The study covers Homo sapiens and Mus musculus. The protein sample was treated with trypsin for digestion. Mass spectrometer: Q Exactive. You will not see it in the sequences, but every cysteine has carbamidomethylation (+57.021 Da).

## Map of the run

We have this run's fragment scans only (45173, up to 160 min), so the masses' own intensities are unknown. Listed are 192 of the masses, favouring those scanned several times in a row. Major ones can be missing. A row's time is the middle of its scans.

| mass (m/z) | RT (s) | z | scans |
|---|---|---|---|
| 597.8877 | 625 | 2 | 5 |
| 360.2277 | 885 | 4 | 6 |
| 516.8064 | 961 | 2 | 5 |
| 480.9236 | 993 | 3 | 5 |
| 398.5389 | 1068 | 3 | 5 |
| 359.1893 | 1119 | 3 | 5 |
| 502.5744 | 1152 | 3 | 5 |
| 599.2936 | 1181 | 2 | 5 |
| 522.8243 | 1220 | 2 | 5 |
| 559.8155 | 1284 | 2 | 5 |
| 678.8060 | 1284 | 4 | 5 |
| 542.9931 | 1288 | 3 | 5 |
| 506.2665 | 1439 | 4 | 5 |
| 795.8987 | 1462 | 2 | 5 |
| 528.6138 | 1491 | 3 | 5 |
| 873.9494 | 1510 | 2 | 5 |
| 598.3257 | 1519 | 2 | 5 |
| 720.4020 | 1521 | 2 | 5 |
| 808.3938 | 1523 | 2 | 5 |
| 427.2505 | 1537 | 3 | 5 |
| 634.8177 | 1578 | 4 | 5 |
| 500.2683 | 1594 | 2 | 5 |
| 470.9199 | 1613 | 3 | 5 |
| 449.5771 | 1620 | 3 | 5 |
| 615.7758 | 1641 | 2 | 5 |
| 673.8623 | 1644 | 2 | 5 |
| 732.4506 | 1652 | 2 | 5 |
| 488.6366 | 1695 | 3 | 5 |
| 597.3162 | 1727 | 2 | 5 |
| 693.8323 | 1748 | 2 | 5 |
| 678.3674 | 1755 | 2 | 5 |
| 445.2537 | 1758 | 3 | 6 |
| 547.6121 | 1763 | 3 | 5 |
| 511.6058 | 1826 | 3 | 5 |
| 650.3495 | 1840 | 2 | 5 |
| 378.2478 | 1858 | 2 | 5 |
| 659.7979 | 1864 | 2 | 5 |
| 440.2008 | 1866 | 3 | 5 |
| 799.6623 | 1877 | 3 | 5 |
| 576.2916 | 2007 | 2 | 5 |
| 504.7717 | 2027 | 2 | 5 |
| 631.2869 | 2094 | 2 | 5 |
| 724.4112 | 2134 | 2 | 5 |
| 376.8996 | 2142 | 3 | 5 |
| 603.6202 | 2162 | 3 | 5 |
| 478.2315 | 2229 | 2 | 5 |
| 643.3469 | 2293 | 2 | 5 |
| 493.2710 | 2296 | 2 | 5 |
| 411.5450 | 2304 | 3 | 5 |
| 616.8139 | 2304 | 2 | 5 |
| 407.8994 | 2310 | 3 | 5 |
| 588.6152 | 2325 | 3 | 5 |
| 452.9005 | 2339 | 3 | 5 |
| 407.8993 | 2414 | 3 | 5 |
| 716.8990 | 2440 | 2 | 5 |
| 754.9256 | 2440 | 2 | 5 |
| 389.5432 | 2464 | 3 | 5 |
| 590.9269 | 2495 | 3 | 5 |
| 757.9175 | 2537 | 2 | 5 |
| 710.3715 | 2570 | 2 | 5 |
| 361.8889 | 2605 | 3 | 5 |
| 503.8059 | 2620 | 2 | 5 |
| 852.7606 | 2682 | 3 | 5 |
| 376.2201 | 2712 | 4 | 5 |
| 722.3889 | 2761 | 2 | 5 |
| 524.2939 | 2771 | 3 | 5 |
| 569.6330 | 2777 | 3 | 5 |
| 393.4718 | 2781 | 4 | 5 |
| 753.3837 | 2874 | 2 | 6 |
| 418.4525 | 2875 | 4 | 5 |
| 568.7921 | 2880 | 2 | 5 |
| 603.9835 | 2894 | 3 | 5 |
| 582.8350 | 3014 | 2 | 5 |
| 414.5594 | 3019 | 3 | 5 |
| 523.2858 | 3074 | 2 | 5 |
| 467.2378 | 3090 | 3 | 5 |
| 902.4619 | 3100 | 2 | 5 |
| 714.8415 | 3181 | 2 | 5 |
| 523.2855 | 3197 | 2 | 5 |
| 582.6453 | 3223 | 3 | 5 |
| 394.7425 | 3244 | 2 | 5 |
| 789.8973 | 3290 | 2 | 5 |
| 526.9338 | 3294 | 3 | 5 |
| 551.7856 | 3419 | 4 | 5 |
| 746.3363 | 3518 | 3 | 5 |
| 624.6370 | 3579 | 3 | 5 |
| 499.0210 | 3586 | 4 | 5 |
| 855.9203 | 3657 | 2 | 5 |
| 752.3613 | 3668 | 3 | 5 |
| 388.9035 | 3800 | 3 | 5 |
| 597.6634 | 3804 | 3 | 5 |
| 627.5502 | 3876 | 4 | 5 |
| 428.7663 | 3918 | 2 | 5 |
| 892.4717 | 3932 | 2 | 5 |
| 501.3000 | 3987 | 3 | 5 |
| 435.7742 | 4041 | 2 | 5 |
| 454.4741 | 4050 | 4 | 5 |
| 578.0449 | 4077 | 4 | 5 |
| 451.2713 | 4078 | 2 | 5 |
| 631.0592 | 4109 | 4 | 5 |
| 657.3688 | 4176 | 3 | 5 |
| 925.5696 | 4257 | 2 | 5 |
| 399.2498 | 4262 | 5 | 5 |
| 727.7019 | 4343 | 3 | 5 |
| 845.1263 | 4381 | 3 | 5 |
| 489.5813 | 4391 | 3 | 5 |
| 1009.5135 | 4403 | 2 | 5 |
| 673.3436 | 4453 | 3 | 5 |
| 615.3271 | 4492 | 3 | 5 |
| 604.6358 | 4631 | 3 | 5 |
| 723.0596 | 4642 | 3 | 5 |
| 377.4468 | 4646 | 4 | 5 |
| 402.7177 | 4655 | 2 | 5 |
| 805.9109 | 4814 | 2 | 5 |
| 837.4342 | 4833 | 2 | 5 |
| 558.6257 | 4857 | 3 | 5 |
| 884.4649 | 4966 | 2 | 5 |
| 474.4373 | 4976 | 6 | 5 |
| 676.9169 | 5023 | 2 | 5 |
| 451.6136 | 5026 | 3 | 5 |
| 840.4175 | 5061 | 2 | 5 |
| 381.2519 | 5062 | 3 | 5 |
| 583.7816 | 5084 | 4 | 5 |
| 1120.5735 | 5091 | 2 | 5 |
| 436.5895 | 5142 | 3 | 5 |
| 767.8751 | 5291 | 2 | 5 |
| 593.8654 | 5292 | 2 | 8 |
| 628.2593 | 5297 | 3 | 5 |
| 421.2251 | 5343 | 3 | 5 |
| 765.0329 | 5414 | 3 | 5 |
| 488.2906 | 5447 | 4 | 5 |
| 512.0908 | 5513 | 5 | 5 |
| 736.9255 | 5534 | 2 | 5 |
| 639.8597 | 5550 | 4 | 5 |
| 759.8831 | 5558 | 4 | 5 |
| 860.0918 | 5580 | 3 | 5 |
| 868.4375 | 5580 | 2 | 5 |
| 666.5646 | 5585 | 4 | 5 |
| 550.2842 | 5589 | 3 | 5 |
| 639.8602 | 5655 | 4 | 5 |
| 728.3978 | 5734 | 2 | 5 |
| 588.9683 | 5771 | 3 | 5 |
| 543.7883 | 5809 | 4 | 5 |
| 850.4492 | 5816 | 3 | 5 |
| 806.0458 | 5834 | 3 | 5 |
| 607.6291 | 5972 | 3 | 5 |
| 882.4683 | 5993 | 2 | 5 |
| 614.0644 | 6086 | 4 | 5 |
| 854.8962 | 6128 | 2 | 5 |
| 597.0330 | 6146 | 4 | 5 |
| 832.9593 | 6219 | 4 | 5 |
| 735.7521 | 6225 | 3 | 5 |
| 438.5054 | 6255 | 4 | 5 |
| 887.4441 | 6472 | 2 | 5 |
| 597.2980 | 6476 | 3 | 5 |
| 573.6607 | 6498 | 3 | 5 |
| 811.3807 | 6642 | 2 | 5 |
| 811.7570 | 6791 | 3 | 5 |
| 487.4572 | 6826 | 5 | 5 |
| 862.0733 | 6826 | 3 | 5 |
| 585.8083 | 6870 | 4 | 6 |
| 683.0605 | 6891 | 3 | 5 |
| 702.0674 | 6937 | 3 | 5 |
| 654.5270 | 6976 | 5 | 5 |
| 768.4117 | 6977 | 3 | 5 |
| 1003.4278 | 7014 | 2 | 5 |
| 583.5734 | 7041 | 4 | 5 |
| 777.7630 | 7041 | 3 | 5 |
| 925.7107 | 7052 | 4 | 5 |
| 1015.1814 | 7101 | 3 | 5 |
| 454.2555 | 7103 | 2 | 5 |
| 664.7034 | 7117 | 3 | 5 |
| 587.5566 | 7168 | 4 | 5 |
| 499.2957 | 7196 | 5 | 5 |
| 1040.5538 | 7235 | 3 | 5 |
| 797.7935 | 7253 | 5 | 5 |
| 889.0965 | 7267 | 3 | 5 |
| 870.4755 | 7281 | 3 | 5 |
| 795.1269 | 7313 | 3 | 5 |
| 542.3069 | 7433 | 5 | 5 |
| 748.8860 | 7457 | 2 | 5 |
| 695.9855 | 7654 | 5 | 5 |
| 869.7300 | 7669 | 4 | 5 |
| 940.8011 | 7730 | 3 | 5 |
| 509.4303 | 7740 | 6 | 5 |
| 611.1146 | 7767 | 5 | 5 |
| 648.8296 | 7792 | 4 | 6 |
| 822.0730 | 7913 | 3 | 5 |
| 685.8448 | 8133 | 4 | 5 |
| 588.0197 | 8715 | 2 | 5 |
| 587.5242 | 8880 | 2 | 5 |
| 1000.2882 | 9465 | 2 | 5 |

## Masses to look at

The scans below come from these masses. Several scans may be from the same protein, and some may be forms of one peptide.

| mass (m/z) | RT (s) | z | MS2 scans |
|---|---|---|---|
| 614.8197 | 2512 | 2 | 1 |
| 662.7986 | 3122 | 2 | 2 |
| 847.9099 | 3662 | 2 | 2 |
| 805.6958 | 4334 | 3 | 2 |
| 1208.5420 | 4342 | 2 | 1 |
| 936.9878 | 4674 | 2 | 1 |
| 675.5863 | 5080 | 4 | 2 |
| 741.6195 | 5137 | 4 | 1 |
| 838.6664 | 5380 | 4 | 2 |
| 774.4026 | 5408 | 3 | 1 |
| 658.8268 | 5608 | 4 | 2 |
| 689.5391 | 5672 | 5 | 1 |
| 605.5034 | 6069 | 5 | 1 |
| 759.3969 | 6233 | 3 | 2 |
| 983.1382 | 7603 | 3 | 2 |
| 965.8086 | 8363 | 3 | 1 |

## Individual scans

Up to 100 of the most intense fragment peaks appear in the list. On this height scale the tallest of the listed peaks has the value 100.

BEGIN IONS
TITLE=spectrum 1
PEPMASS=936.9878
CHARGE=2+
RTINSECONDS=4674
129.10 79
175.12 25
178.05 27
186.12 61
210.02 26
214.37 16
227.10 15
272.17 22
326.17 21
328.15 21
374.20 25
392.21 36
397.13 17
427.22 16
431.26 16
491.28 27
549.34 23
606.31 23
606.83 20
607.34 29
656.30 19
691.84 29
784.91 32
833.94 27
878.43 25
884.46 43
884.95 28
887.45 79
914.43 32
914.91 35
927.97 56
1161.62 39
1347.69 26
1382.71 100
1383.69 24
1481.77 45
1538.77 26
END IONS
Fragment assignments: internal GK = 186.12, internal PE = 227.10, b3 = 326.17, internal PET = 328.15, y4-H2O = 374.20, y4 = 392.21, b4 = 427.22, y5 = 491.28, y6 = 606.31, b13^2 = 691.84, b16^2 = 833.94, y17-H2O^2 = 878.43, b17^2 = 884.46, y17^2 = 887.45, precursor-H2O^2 = 927.97, y11 = 1161.62, y13 = 1347.69, b13 = 1382.71, b14 = 1481.77, b15 = 1538.77
Possible sequences: {"VPETVADARQSIDVGKTS": 0.99}

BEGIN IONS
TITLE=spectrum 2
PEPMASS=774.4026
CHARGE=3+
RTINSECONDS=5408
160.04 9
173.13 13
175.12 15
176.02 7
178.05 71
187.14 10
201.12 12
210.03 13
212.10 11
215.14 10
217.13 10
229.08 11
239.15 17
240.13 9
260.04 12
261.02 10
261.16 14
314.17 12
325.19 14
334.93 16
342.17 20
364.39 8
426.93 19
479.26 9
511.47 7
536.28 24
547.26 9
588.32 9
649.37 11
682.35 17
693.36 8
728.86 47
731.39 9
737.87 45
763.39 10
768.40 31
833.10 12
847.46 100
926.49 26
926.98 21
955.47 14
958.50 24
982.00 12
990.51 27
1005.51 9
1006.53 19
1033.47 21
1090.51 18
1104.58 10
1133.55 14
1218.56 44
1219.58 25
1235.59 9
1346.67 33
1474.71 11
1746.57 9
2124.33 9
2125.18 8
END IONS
Fragment assignments: internal TI-CO = 187.14, internal TI = 215.14, b2 = 229.08, y2 = 261.16, a3 = 314.17, y5^2 = 325.19, b3 = 342.17, y8-H2O^2 = 479.26, y4 = 536.28, y5 = 649.37, b12-H2O^2 = 728.86, b12^2 = 737.87, precursor-H2O^3 = 768.40, y7 = 847.46, y15^2 = 926.49, y8-NH3 = 958.50, y16-NH3^2 = 982.00, y16^2 = 990.51, b9 = 1090.51, y18^2 = 1104.58, b10 = 1218.56, b11 = 1346.67, b12 = 1474.71
Possible sequences: {"(+42.01)-ADIQTERAYQKQPTIFQNK": 0.99}

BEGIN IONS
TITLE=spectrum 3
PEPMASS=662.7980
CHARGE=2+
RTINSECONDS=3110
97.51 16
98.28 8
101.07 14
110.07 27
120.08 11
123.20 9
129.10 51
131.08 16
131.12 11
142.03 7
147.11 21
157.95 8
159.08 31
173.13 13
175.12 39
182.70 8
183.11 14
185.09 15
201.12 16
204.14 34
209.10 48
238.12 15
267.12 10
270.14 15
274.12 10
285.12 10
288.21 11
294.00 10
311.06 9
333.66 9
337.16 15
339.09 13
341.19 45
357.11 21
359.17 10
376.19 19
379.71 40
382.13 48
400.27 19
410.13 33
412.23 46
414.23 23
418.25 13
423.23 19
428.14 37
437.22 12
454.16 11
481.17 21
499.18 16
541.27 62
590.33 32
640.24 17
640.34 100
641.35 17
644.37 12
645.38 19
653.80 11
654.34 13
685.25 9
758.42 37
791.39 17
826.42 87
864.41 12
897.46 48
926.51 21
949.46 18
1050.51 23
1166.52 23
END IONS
Fragment assignments: no ion series assigned
Possible sequences: unassigned

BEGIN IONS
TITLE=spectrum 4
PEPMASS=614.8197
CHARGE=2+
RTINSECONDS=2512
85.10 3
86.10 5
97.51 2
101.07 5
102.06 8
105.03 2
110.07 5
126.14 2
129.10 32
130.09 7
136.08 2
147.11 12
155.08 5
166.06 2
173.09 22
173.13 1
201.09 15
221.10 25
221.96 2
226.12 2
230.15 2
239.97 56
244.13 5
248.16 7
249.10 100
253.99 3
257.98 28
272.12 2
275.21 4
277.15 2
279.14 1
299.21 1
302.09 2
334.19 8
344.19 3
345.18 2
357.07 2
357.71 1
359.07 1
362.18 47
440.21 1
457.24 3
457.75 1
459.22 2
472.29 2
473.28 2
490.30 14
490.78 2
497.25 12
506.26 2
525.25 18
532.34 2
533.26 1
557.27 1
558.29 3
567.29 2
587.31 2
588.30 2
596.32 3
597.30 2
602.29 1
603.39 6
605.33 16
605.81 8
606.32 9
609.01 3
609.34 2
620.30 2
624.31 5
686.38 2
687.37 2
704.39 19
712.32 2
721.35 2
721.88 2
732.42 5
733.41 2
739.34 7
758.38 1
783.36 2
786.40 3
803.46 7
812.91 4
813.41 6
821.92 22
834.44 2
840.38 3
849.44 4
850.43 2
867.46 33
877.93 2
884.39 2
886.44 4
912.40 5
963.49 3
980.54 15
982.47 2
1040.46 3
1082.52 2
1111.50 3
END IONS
Fragment assignments: imm L/I = 86.10, imm Q = 101.07, imm H = 110.07, y1-H2O = 129.10, y1-NH3 = 130.09, imm Y = 136.08, y1 = 147.11, a2 = 221.10, y2-H2O = 230.15, internal DK = 244.13, y2 = 248.16, b2 = 249.10, internal LY = 277.15, a3 = 334.19, y3-H2O = 344.19, y3-NH3 = 345.18, b3 = 362.18, internal VDKN = 457.24, internal DKNT = 459.22, y4-H2O = 472.29, y4-NH3 = 473.28, y4 = 490.30, y8^2 = 490.78, a4 = 497.25, internal YVDK = 506.26, b4 = 525.25, b9-NH3^2 = 533.26, y5-H2O = 587.31, y5-NH3 = 588.30, a5 = 596.32, y5 = 605.33, precursor-H2O^2 = 605.81, precursor-H2O^2 M+1 = 606.32, b5 = 624.31, y6-H2O = 686.38, y6-NH3 = 687.37, y6 = 704.39, b6 = 739.34, y7-NH3 = 850.43, y7 = 867.46, y8 = 980.54, b9 = 1082.52
Possible sequences: {"(-17.03)-QHLYVDKNTK": 0.99}
Probably co-isolated: AEAERPEEQAEASGLKK [z=3] - b2 = 201.09, b3 = 272.12, y2 = 275.21, y5 = 532.34, b5 = 557.27, y7 = 732.42, b7 = 783.36, y8 = 803.46, b8 = 912.40, b9 = 1040.46, b10 = 1111.50

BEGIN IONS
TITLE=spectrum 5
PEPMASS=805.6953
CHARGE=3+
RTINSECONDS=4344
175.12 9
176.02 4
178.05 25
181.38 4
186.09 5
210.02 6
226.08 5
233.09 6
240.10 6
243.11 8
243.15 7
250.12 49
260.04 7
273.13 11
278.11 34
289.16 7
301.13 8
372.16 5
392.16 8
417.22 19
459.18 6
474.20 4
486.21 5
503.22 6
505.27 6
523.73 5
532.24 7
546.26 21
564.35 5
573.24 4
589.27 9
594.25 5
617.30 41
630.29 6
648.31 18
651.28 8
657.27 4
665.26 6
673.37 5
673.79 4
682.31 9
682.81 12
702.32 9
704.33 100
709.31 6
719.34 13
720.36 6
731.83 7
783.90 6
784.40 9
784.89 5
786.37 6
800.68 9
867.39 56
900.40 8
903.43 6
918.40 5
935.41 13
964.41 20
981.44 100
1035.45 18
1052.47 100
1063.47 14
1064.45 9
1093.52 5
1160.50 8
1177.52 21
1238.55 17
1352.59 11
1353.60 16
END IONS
Fragment assignments: y1 = 175.12, internal AN = 186.09, internal QN = 243.11, internal NK = 243.15, a2 = 250.12, internal NW-CO = 273.13, b2 = 278.11, y2 = 289.16, internal NW = 301.13, internal NWA = 372.16, b3 = 392.16, y3 = 417.22, internal SEQN = 459.18, internal NWAN = 486.21, b4-NH3 = 503.22, b9-NH3^2 = 523.73, b9^2 = 532.24, y4 = 546.26, b10^2 = 589.27, y5 = 617.30, b5 = 648.31, b11-NH3^2 = 673.79, b11^2 = 682.31, b11^2 M+1 = 682.81, b6-NH3 = 702.32, y6 = 704.33, b12-NH3^2 = 709.31, b6 = 719.34, y12-H2O^2 = 731.83, y7 = 867.39, b8 = 935.41, y8-NH3 = 964.41, y8 = 981.44, y9-NH3 = 1035.45, y9 = 1052.47, b10-NH3 = 1160.50, b10 = 1177.52, y10 = 1238.55, y11 = 1352.59, y11 M+1 = 1353.60
Possible sequences: {"NYNKQASEQNWANYSAEQNR": 0.99}

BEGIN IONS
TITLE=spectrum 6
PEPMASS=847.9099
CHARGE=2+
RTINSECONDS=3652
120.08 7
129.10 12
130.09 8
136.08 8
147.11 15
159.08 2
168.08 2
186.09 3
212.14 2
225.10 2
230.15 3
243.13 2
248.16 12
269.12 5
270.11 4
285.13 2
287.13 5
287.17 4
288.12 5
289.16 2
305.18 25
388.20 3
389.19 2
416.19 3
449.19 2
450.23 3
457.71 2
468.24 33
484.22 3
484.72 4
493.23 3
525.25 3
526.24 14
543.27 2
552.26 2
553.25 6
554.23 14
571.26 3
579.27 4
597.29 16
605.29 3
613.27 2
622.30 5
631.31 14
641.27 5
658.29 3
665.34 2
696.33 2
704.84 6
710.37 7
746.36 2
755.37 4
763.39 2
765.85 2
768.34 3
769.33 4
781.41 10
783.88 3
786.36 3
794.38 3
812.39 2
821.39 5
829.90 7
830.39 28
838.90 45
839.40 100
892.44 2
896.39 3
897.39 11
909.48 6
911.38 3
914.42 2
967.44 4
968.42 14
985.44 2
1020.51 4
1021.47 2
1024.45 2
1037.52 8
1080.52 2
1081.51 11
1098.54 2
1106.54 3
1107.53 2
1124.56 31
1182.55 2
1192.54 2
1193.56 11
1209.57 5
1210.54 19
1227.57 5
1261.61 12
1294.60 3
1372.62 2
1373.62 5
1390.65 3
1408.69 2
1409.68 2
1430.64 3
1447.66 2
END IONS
Fragment assignments: imm F = 120.08, y1-H2O = 129.10, y1-NH3 = 130.09, imm Y = 136.08, y1 = 147.11, internal GT = 159.08, b2-H2O = 168.08, b2 = 186.09, internal HS = 225.10, y2-H2O = 230.15, internal LE = 243.13, y2 = 248.16, b3-H2O = 269.12, b3-NH3 = 270.11, internal FH = 285.13, b3 = 287.13, y3-H2O = 287.17, y3 = 305.18, b4-H2O = 416.19, b8-NH3^2 = 449.19, y4-H2O = 450.23, b8^2 = 457.71, y4 = 468.24, b9-H2O^2 = 484.22, b9-NH3^2 = 484.72, b9^2 = 493.23, a5 = 543.27, b5-H2O = 553.25, b5-NH3 = 554.23, b5 = 571.26, y5-H2O = 579.27, y5 = 597.29, b11-H2O^2 = 605.29, y11-H2O^2 = 622.30, y11^2 = 631.31, b6-NH3 = 641.27, b6 = 658.29, y12-NH3^2 = 696.33, y12^2 = 704.84, y6 = 710.37, y13-H2O^2 = 746.36, y13^2 = 755.37, y7-H2O = 763.39, b14-H2O^2 = 765.85, b7-H2O = 768.34, b7-NH3 = 769.33, y7 = 781.41, y14^2 = 783.88, b7 = 786.36, precursor-H2O^2 = 838.90, precursor-NH3^2 = 839.40, y8-NH3 = 892.44, b8-H2O = 896.39, b8-NH3 = 897.39, y8 = 909.48, b8 = 914.42, b9-H2O = 967.44, b9-NH3 = 968.42, b9 = 985.44, y9-NH3 = 1020.51, y9 = 1037.52, b10-H2O = 1080.52, b10-NH3 = 1081.51, b10 = 1098.54, y10-H2O = 1106.54, y10-NH3 = 1107.53, y10 = 1124.56, b11-H2O = 1209.57, b11-NH3 = 1210.54, b11 = 1227.57, y11 = 1261.61, b12-H2O = 1372.62, b12-NH3 = 1373.62, b12 = 1390.65, y12 = 1408.69, b13-NH3 = 1430.64, b13 = 1447.66
Possible sequences: {"QGTFHSQQALEYGTK": 0.99}

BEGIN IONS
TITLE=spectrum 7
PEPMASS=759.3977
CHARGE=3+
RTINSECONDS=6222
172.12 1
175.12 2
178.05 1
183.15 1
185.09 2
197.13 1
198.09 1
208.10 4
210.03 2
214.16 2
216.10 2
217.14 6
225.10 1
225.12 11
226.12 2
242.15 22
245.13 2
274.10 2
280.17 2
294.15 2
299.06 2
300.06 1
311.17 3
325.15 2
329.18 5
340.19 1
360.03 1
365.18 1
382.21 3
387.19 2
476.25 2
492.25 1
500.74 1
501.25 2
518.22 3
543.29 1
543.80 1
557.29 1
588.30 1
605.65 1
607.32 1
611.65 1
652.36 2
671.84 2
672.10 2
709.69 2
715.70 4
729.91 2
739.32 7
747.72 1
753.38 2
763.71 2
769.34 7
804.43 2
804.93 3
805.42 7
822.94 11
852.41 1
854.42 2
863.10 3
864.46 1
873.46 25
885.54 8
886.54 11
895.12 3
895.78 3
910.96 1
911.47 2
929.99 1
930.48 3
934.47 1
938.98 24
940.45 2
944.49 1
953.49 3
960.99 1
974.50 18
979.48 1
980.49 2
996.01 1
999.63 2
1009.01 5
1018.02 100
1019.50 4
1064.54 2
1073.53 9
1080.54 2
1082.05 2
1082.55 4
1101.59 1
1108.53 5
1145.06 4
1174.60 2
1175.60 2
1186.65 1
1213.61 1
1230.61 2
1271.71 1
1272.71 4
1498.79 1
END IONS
Fragment assignments: internal QS-H2O = 198.09, a2 = 214.16, internal QS = 216.10, b2-NH3 = 225.12, b2 = 242.15, b3-H2O = 311.17, b3 = 329.18, b4-H2O = 382.21, y12^2 = 729.91, y6 = 805.42, y14^2 = 822.94, y15-H2O^2 = 864.46, y15^2 = 873.46, y16-H2O^2 = 929.99, y16-H2O^2 M+1 = 930.48, y7 = 934.47, y16^2 = 938.98, y17^2 = 974.50, y18-H2O^2 = 1009.01, y18^2 = 1018.02, b11 = 1073.53, y19^2 = 1082.05, y19^2 M+1 = 1082.55, y13-NH3 = 1498.79
Possible sequences: {"LQSAMTEGGVVLREPQRIYE": 0.99}

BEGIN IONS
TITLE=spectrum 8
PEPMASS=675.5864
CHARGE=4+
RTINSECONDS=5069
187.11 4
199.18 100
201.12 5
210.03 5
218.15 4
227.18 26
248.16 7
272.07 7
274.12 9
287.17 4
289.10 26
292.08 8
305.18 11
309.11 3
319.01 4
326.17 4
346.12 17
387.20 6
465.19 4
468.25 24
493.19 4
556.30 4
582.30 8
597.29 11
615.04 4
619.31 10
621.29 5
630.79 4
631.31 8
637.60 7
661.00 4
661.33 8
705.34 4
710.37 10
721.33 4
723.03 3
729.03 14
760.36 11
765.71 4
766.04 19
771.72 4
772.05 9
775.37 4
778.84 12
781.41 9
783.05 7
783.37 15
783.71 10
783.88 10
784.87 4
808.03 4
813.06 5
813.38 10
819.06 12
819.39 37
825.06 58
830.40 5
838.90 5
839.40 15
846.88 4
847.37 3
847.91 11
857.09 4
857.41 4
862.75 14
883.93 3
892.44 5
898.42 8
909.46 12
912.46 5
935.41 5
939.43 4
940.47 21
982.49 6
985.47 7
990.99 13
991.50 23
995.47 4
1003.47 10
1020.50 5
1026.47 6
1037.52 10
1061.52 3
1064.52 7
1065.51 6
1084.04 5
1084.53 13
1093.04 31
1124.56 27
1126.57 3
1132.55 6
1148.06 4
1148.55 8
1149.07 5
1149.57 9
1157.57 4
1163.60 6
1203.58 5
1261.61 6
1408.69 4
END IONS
Against scan 6, the neutral mass is about 1004.51 Da heavier. The peaks in common include scan 6's y7, y8, y9, y10, y11, y11^2, y12 and y14^2.
Fragment assignments: a2 = 199.18, b2 = 227.18, y2 = 248.16, internal IC = 274.12, y3-H2O = 287.17, internal CQ = 289.10, y3 = 305.18, internal CQG = 346.12, b3 = 387.20, y4 = 468.25, internal CQGF = 493.19, y5 = 597.29, y11^2 = 631.31, y18^3 = 661.00, y6 = 710.37, y20^3 = 729.03, y21^3 = 771.72, y21^3 M+1 = 772.05, y14-NH3^2 = 775.37, y7 = 781.41, y14^2 = 783.88, y22^3 = 825.06, y15-H2O^2 = 838.90, y15-NH3^2 = 839.40, y15^2 = 847.91, y23^3 = 862.75, y8-NH3 = 892.44, y8 = 909.46, y17^2 = 940.47, y18-NH3^2 = 982.49, y18^2 = 990.99, y18^2 M+1 = 991.50, y9-NH3 = 1020.50, y9 = 1037.52, y19^2 = 1064.52, y20-H2O^2 = 1084.04, y20-NH3^2 = 1084.53, y20^2 = 1093.04, y10 = 1124.56, y21-H2O^2 = 1148.06, y21-NH3^2 = 1148.55, y11 = 1261.61, y12 = 1408.69
Possible sequences: {"IICQGFTGKQGTFHSQQALEYGTK": 0.99}

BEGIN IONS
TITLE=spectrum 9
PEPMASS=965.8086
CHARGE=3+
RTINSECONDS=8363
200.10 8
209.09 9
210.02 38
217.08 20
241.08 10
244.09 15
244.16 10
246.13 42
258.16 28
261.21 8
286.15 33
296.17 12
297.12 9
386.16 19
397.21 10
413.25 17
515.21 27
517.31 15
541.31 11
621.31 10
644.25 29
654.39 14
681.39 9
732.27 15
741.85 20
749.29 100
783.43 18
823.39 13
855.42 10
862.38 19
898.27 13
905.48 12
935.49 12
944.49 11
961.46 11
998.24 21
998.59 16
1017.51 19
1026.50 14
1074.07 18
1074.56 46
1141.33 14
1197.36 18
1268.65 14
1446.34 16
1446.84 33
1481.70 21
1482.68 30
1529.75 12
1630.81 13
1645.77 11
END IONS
Fragment assignments: y2-H2O = 217.08, b3-H2O = 296.17, internal PSSN = 386.16, b4 = 413.25, internal PSSNE = 515.21, internal KQFL = 517.31, b5 = 541.31, internal PSSNEE = 644.25, b6 = 654.39, y7-NH3 = 732.27, y7 = 749.29, b7 = 783.43, y8 = 862.38, b17^2 = 1017.51, b18^2 = 1074.07, b11 = 1268.65, b13 = 1529.75, b14 = 1630.81
Possible sequences: {"NKAVQLENELENFTKQFLPSSNEES": 0.90}

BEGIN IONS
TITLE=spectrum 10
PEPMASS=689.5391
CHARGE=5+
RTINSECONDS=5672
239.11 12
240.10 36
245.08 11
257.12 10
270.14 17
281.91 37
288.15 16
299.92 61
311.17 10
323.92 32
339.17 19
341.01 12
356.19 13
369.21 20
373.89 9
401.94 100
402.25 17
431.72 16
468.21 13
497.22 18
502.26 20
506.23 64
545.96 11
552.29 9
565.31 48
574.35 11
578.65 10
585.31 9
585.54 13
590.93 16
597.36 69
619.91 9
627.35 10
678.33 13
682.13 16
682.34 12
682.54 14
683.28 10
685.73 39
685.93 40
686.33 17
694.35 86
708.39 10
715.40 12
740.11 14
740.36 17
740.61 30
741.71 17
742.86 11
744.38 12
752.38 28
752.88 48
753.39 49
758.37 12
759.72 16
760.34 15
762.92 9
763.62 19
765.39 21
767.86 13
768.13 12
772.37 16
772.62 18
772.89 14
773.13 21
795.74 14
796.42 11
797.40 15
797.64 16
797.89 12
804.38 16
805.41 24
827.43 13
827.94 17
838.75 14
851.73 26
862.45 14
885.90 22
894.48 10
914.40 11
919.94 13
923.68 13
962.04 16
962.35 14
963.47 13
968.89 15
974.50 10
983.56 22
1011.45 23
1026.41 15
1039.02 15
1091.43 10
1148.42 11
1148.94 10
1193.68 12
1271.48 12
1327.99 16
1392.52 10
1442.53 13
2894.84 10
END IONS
Fragment assignments: b2-H2O = 239.11, b2-NH3 = 240.10, b2 = 257.12, b3-NH3 = 339.17, b3 = 356.19, b4-NH3 = 468.21, y10-H2O^2 = 497.22, y10^2 = 506.23, y18^3 = 590.93, precursor-NH3^5 = 685.73, precursor-NH3^5 M+1 = 685.93, b20^3 = 741.71, y7 = 760.34, b13-H2O^2 = 762.92, b21^3 = 765.39, b14-H2O^2 = 827.43, b14-NH3^2 = 827.94, y18^2 = 885.90, y9 = 914.40, y10 = 1011.45
Possible sequences: {"QQVEALYRLQGQKEPGDQGPAHPPGADMSHSL selected as M+2": 0.75}

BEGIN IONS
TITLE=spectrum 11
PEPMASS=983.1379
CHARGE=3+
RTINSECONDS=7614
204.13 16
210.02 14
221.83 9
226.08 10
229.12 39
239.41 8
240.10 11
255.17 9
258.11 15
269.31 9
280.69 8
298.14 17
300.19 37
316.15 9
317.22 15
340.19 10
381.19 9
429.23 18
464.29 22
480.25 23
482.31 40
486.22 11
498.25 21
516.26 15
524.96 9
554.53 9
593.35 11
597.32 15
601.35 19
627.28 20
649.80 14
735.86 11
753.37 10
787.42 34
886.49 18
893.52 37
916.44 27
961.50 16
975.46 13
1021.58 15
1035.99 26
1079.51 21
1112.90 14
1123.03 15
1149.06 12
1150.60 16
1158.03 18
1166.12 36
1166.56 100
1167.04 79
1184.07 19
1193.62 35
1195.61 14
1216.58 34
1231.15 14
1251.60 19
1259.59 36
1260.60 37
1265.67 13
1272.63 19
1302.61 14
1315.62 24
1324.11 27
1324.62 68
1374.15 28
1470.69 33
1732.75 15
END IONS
Fragment assignments: y2 = 204.13, internal VES-H2O = 298.14, b3 = 300.19, internal VES = 316.15, y3 = 317.22, b4 = 429.23, y4 = 464.29, internal EEQV = 486.22, b5-H2O = 498.25, b5 = 516.26, b6-H2O = 597.32, y5 = 601.35, y6 = 787.42, y7 = 886.49, y17^2 = 1035.99, y18^2 = 1079.51, y19^2 = 1123.03, y20-NH3^2 = 1158.03, y20^2 = 1166.56, y22^2 = 1259.59, y10 = 1272.63, b23^2 = 1315.62, y23^2 = 1324.11, y23^2 M+1 = 1324.62
Possible sequences: {"SLVESVSSSPNKESNEEEQVWHFLGK selected as M+1": 0.55}

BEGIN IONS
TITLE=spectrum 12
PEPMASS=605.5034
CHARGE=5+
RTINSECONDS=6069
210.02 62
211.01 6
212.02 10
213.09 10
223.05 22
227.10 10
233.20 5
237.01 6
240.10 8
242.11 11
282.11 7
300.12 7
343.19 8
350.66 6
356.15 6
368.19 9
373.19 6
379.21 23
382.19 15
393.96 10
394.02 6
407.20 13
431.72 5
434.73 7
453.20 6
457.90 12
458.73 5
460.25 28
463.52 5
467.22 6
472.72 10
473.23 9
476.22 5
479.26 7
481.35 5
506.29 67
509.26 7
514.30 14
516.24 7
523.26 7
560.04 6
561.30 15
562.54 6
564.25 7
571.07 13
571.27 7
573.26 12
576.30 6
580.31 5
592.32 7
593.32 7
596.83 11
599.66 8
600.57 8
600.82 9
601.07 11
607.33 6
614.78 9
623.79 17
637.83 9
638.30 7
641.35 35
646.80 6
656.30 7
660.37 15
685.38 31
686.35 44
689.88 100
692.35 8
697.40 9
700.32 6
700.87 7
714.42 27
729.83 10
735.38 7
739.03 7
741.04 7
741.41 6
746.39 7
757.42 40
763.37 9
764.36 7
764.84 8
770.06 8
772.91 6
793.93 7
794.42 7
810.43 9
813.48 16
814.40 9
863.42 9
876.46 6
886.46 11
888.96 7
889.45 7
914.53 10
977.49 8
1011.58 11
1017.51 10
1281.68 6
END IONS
Fragment assignments: internal PDS-H2O = 282.11, internal PDS = 300.12, y5^2 = 343.19, b6^2 = 350.66, internal PEE = 356.15, b7^2 = 407.20, internal PPEE = 453.20, y11^3 = 460.25, b8^2 = 472.72, b9^2 = 516.24, b10-H2O^2 = 564.25, b10^2 = 573.26, b11-H2O^2 = 614.78, b11^2 = 623.79, y10^2 = 641.35, y5 = 685.38, y11^2 = 689.88, b6 = 700.32, b13^2 = 729.83, b14-NH3^2 = 764.84, y6 = 813.48, y15^2 = 888.96, y10 = 1281.68
Possible sequences: {"SFRGHDLMSNTPDSVPPEELKPYHIR selected as M+1": 0.90}

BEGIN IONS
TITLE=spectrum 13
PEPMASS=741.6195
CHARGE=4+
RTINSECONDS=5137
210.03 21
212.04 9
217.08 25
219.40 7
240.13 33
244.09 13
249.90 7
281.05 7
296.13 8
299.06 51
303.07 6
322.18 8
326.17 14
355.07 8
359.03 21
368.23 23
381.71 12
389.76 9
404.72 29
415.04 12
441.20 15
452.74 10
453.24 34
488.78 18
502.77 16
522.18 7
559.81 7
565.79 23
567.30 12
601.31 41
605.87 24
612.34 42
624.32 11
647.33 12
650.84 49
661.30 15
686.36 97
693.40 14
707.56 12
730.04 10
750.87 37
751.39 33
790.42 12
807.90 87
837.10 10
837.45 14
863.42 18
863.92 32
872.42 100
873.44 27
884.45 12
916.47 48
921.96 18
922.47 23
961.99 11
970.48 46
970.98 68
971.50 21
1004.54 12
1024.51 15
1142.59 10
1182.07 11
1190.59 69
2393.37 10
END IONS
Fragment assignments: b2 = 217.08, internal PAA = 240.13, internal EN = 244.09, b3-H2O = 296.13, internal PEV = 326.17, internal PAAK = 368.23, internal PEVD = 441.20, y7^2 = 452.74, y9^2 = 565.79, y10^2 = 601.31, y17^3 = 647.33, y11^2 = 650.84, y12^2 = 686.36, y13^2 = 750.87, y14^2 = 807.90, y15-H2O^2 = 863.42, y15-NH3^2 = 863.92, y15^2 = 872.42, y25^3 = 916.47, y16^2 = 921.96, y17^2 = 970.48, y17^2 M+1 = 970.98, b10 = 1024.51, y21-NH3^2 = 1182.07, y21^2 = 1190.59
Possible sequences: {"SEPAAKPEVDPVENEAVAPEFTNRNPR": 0.90}

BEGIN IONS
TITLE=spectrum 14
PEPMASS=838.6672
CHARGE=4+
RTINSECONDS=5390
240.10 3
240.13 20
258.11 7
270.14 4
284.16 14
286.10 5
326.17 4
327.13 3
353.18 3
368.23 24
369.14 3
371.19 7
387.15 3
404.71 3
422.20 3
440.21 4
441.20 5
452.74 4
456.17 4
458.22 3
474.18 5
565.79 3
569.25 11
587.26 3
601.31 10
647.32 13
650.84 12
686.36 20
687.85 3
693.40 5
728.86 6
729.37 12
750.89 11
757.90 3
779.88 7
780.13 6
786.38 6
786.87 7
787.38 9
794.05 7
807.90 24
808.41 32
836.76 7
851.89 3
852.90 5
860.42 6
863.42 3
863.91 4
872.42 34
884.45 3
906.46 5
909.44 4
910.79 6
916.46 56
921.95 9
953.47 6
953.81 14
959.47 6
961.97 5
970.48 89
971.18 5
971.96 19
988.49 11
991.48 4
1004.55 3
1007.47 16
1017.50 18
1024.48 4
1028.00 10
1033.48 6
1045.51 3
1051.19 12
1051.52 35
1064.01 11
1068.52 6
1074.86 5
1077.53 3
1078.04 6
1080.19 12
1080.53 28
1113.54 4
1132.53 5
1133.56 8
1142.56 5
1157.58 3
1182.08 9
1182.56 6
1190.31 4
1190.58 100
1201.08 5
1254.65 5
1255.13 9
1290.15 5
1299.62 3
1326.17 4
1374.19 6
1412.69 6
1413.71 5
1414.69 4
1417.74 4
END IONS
Against scan 13, this peptide measures about 388.19 Da heavier. Recurring here: that scan's y13^2, y14^2, y15^2, y16^2, y17^2, y17^3, y21^2 and y25^3. Shifted by that mass: scan 13's b10 to 1412.69 (b14 here).
Fragment assignments: internal PAA = 240.13, b3-H2O = 284.16, internal PEV = 326.17, internal PAAK = 368.23, b4-H2O = 371.19, internal PVEN = 440.21, internal PEVD = 441.20, y7^2 = 452.74, b5-H2O = 458.22, y9^2 = 565.79, internal PVENE = 569.25, b6-H2O = 587.26, y10^2 = 601.31, y17^3 = 647.32, y11^2 = 650.84, y12^2 = 686.36, y13^2 = 750.89, y21^3 = 794.05, y14^2 = 807.90, y14^2 M+1 = 808.41, y22^3 = 836.76, y23^3 = 860.42, y15-H2O^2 = 863.42, y15-NH3^2 = 863.91, y15^2 = 872.42, y25^3 = 916.46, y16^2 = 921.95, y26^3 = 959.47, y17-NH3^2 = 961.97, y17^2 = 970.48, y27^3 = 988.49, y28^3 = 1017.50, y18^2 = 1028.00, y29^3 = 1051.19, y29^3 M+1 = 1051.52, y19-H2O^2 = 1068.52, y19^2 = 1077.53, y19^2 M+1 = 1078.04, y30^3 = 1080.19, y30^3 M+1 = 1080.53, y9-NH3 = 1113.54, y20-NH3^2 = 1133.56, y21-NH3^2 = 1182.08, y21^2 = 1190.58, y22^2 = 1254.65, y23^2 = 1290.15, y25^2 = 1374.19, b14 = 1412.69
Possible sequences: {"LSTSSEPAAKPEVDPVENEAVAPEFTNRNPR": 0.99}

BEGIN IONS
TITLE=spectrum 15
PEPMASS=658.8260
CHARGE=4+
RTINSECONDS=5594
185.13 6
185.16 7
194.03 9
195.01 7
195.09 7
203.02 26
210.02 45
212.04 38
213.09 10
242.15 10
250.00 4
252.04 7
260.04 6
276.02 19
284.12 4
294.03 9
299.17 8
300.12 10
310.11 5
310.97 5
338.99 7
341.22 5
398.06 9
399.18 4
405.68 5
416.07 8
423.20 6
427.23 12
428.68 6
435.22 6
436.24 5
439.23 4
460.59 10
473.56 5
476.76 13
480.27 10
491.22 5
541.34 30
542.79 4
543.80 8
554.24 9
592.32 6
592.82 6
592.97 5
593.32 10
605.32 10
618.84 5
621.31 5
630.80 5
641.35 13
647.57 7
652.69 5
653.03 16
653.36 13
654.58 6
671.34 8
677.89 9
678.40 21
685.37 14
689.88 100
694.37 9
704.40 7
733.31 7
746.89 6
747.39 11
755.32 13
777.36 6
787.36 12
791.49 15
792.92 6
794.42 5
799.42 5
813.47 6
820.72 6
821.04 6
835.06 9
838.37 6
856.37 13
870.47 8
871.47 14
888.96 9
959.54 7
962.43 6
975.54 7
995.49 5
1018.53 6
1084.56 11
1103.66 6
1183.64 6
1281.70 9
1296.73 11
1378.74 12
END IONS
Fragment assignments: b2 = 195.09, internal PDS = 300.12, b3 = 310.11, b4 = 423.20, b8^2 = 428.68, b5 = 554.24, y9^2 = 592.82, y15^3 = 592.97, y10^2 = 641.35, y5 = 685.37, y11^2 = 689.88, internal PPEELK = 694.37, b7 = 755.32, y6 = 813.47, b8 = 856.37, y15^2 = 888.96, y10 = 1281.70, y11 = 1378.74
Possible sequences: {"GHDLMSNTPDSVPPEELKPYHIR": 0.99}

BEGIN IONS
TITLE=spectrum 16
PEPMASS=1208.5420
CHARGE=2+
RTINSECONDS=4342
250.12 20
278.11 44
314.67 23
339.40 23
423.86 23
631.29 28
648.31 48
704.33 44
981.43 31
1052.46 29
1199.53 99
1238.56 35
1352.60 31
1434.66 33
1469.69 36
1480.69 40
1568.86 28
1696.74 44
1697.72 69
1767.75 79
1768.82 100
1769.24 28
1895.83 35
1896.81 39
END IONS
Fragment assignments: a2 = 250.12, b2 = 278.11, b5-NH3 = 631.29, b5 = 648.31, y6 = 704.33, y8 = 981.43, y9 = 1052.46, precursor-NH3^2 = 1199.53, y10 = 1238.56, y11 = 1352.60, b12 = 1434.66, y14 = 1696.74, y15 = 1767.75, y16 = 1895.83
Possible sequences: {"NYNKQASEQNWANYSAEQNR selected as M+1": 0.90}

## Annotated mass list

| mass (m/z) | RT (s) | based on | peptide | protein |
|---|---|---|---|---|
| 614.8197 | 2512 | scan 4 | (-17.03)-QHLYVDKNTK | SUCLG1 |
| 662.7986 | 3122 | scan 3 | unknown | - |
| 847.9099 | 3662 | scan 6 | QGTFHSQQALEYGTK | SUCLG1 |
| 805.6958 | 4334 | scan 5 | NYNKQASEQNWANYSAEQNR | GJA1 |
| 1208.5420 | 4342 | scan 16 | NYNKQASEQNWANYSAEQNR selected as M+1 | GJA1 |
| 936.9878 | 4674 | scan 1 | VPETVADARQSIDVGKTS | FDX1 |
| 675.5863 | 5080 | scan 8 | IICQGFTGKQGTFHSQQALEYGTK | SUCLG1 |
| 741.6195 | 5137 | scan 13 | SEPAAKPEVDPVENEAVAPEFTNRNPR | MRPL18 |
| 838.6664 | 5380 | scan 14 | LSTSSEPAAKPEVDPVENEAVAPEFTNRNPR | MRPL18 |
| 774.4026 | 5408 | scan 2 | (+42.01)-ADIQTERAYQKQPTIFQNK | RPS11 |
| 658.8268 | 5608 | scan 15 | GHDLMSNTPDSVPPEELKPYHIR | DARS2 |
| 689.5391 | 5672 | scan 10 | QQVEALYRLQGQKEPGDQGPAHPPGADMSHSL selected as M+2 (uncertain) | MRPS2, if the peptide is right |
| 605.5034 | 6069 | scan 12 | SFRGHDLMSNTPDSVPPEELKPYHIR selected as M+1 | DARS2 |
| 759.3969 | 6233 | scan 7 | LQSAMTEGGVVLREPQRIYE | MRPL18 |
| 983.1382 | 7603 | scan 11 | SLVESVSSSPNKESNEEEQVWHFLGK selected as M+1 (uncertain) | PPA2, if the peptide is right |
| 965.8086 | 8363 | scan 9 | NKAVQLENELENFTKQFLPSSNEES | MFN1 |

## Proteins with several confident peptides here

- Scans 4, 6 and 8: 3 peptides of Succinate--CoA ligase [ADP/GDP-forming] subunit alpha, mitochondrial (SUCLG1, P53597). These scans cover residues 48-81 of its 346 residues.
- Scans 7, 13 and 14: 3 peptides of Large ribosomal subunit protein uL18m (MRPL18, Q9H0U6). These scans cover residues 24-54 and 161-180 of its 180 residues.
- Scans 12 and 15: 2 peptides of Aspartate--tRNA ligase, mitochondrial (DARS2, Q6PI48). These scans cover residues 607-632 of its 645 residues.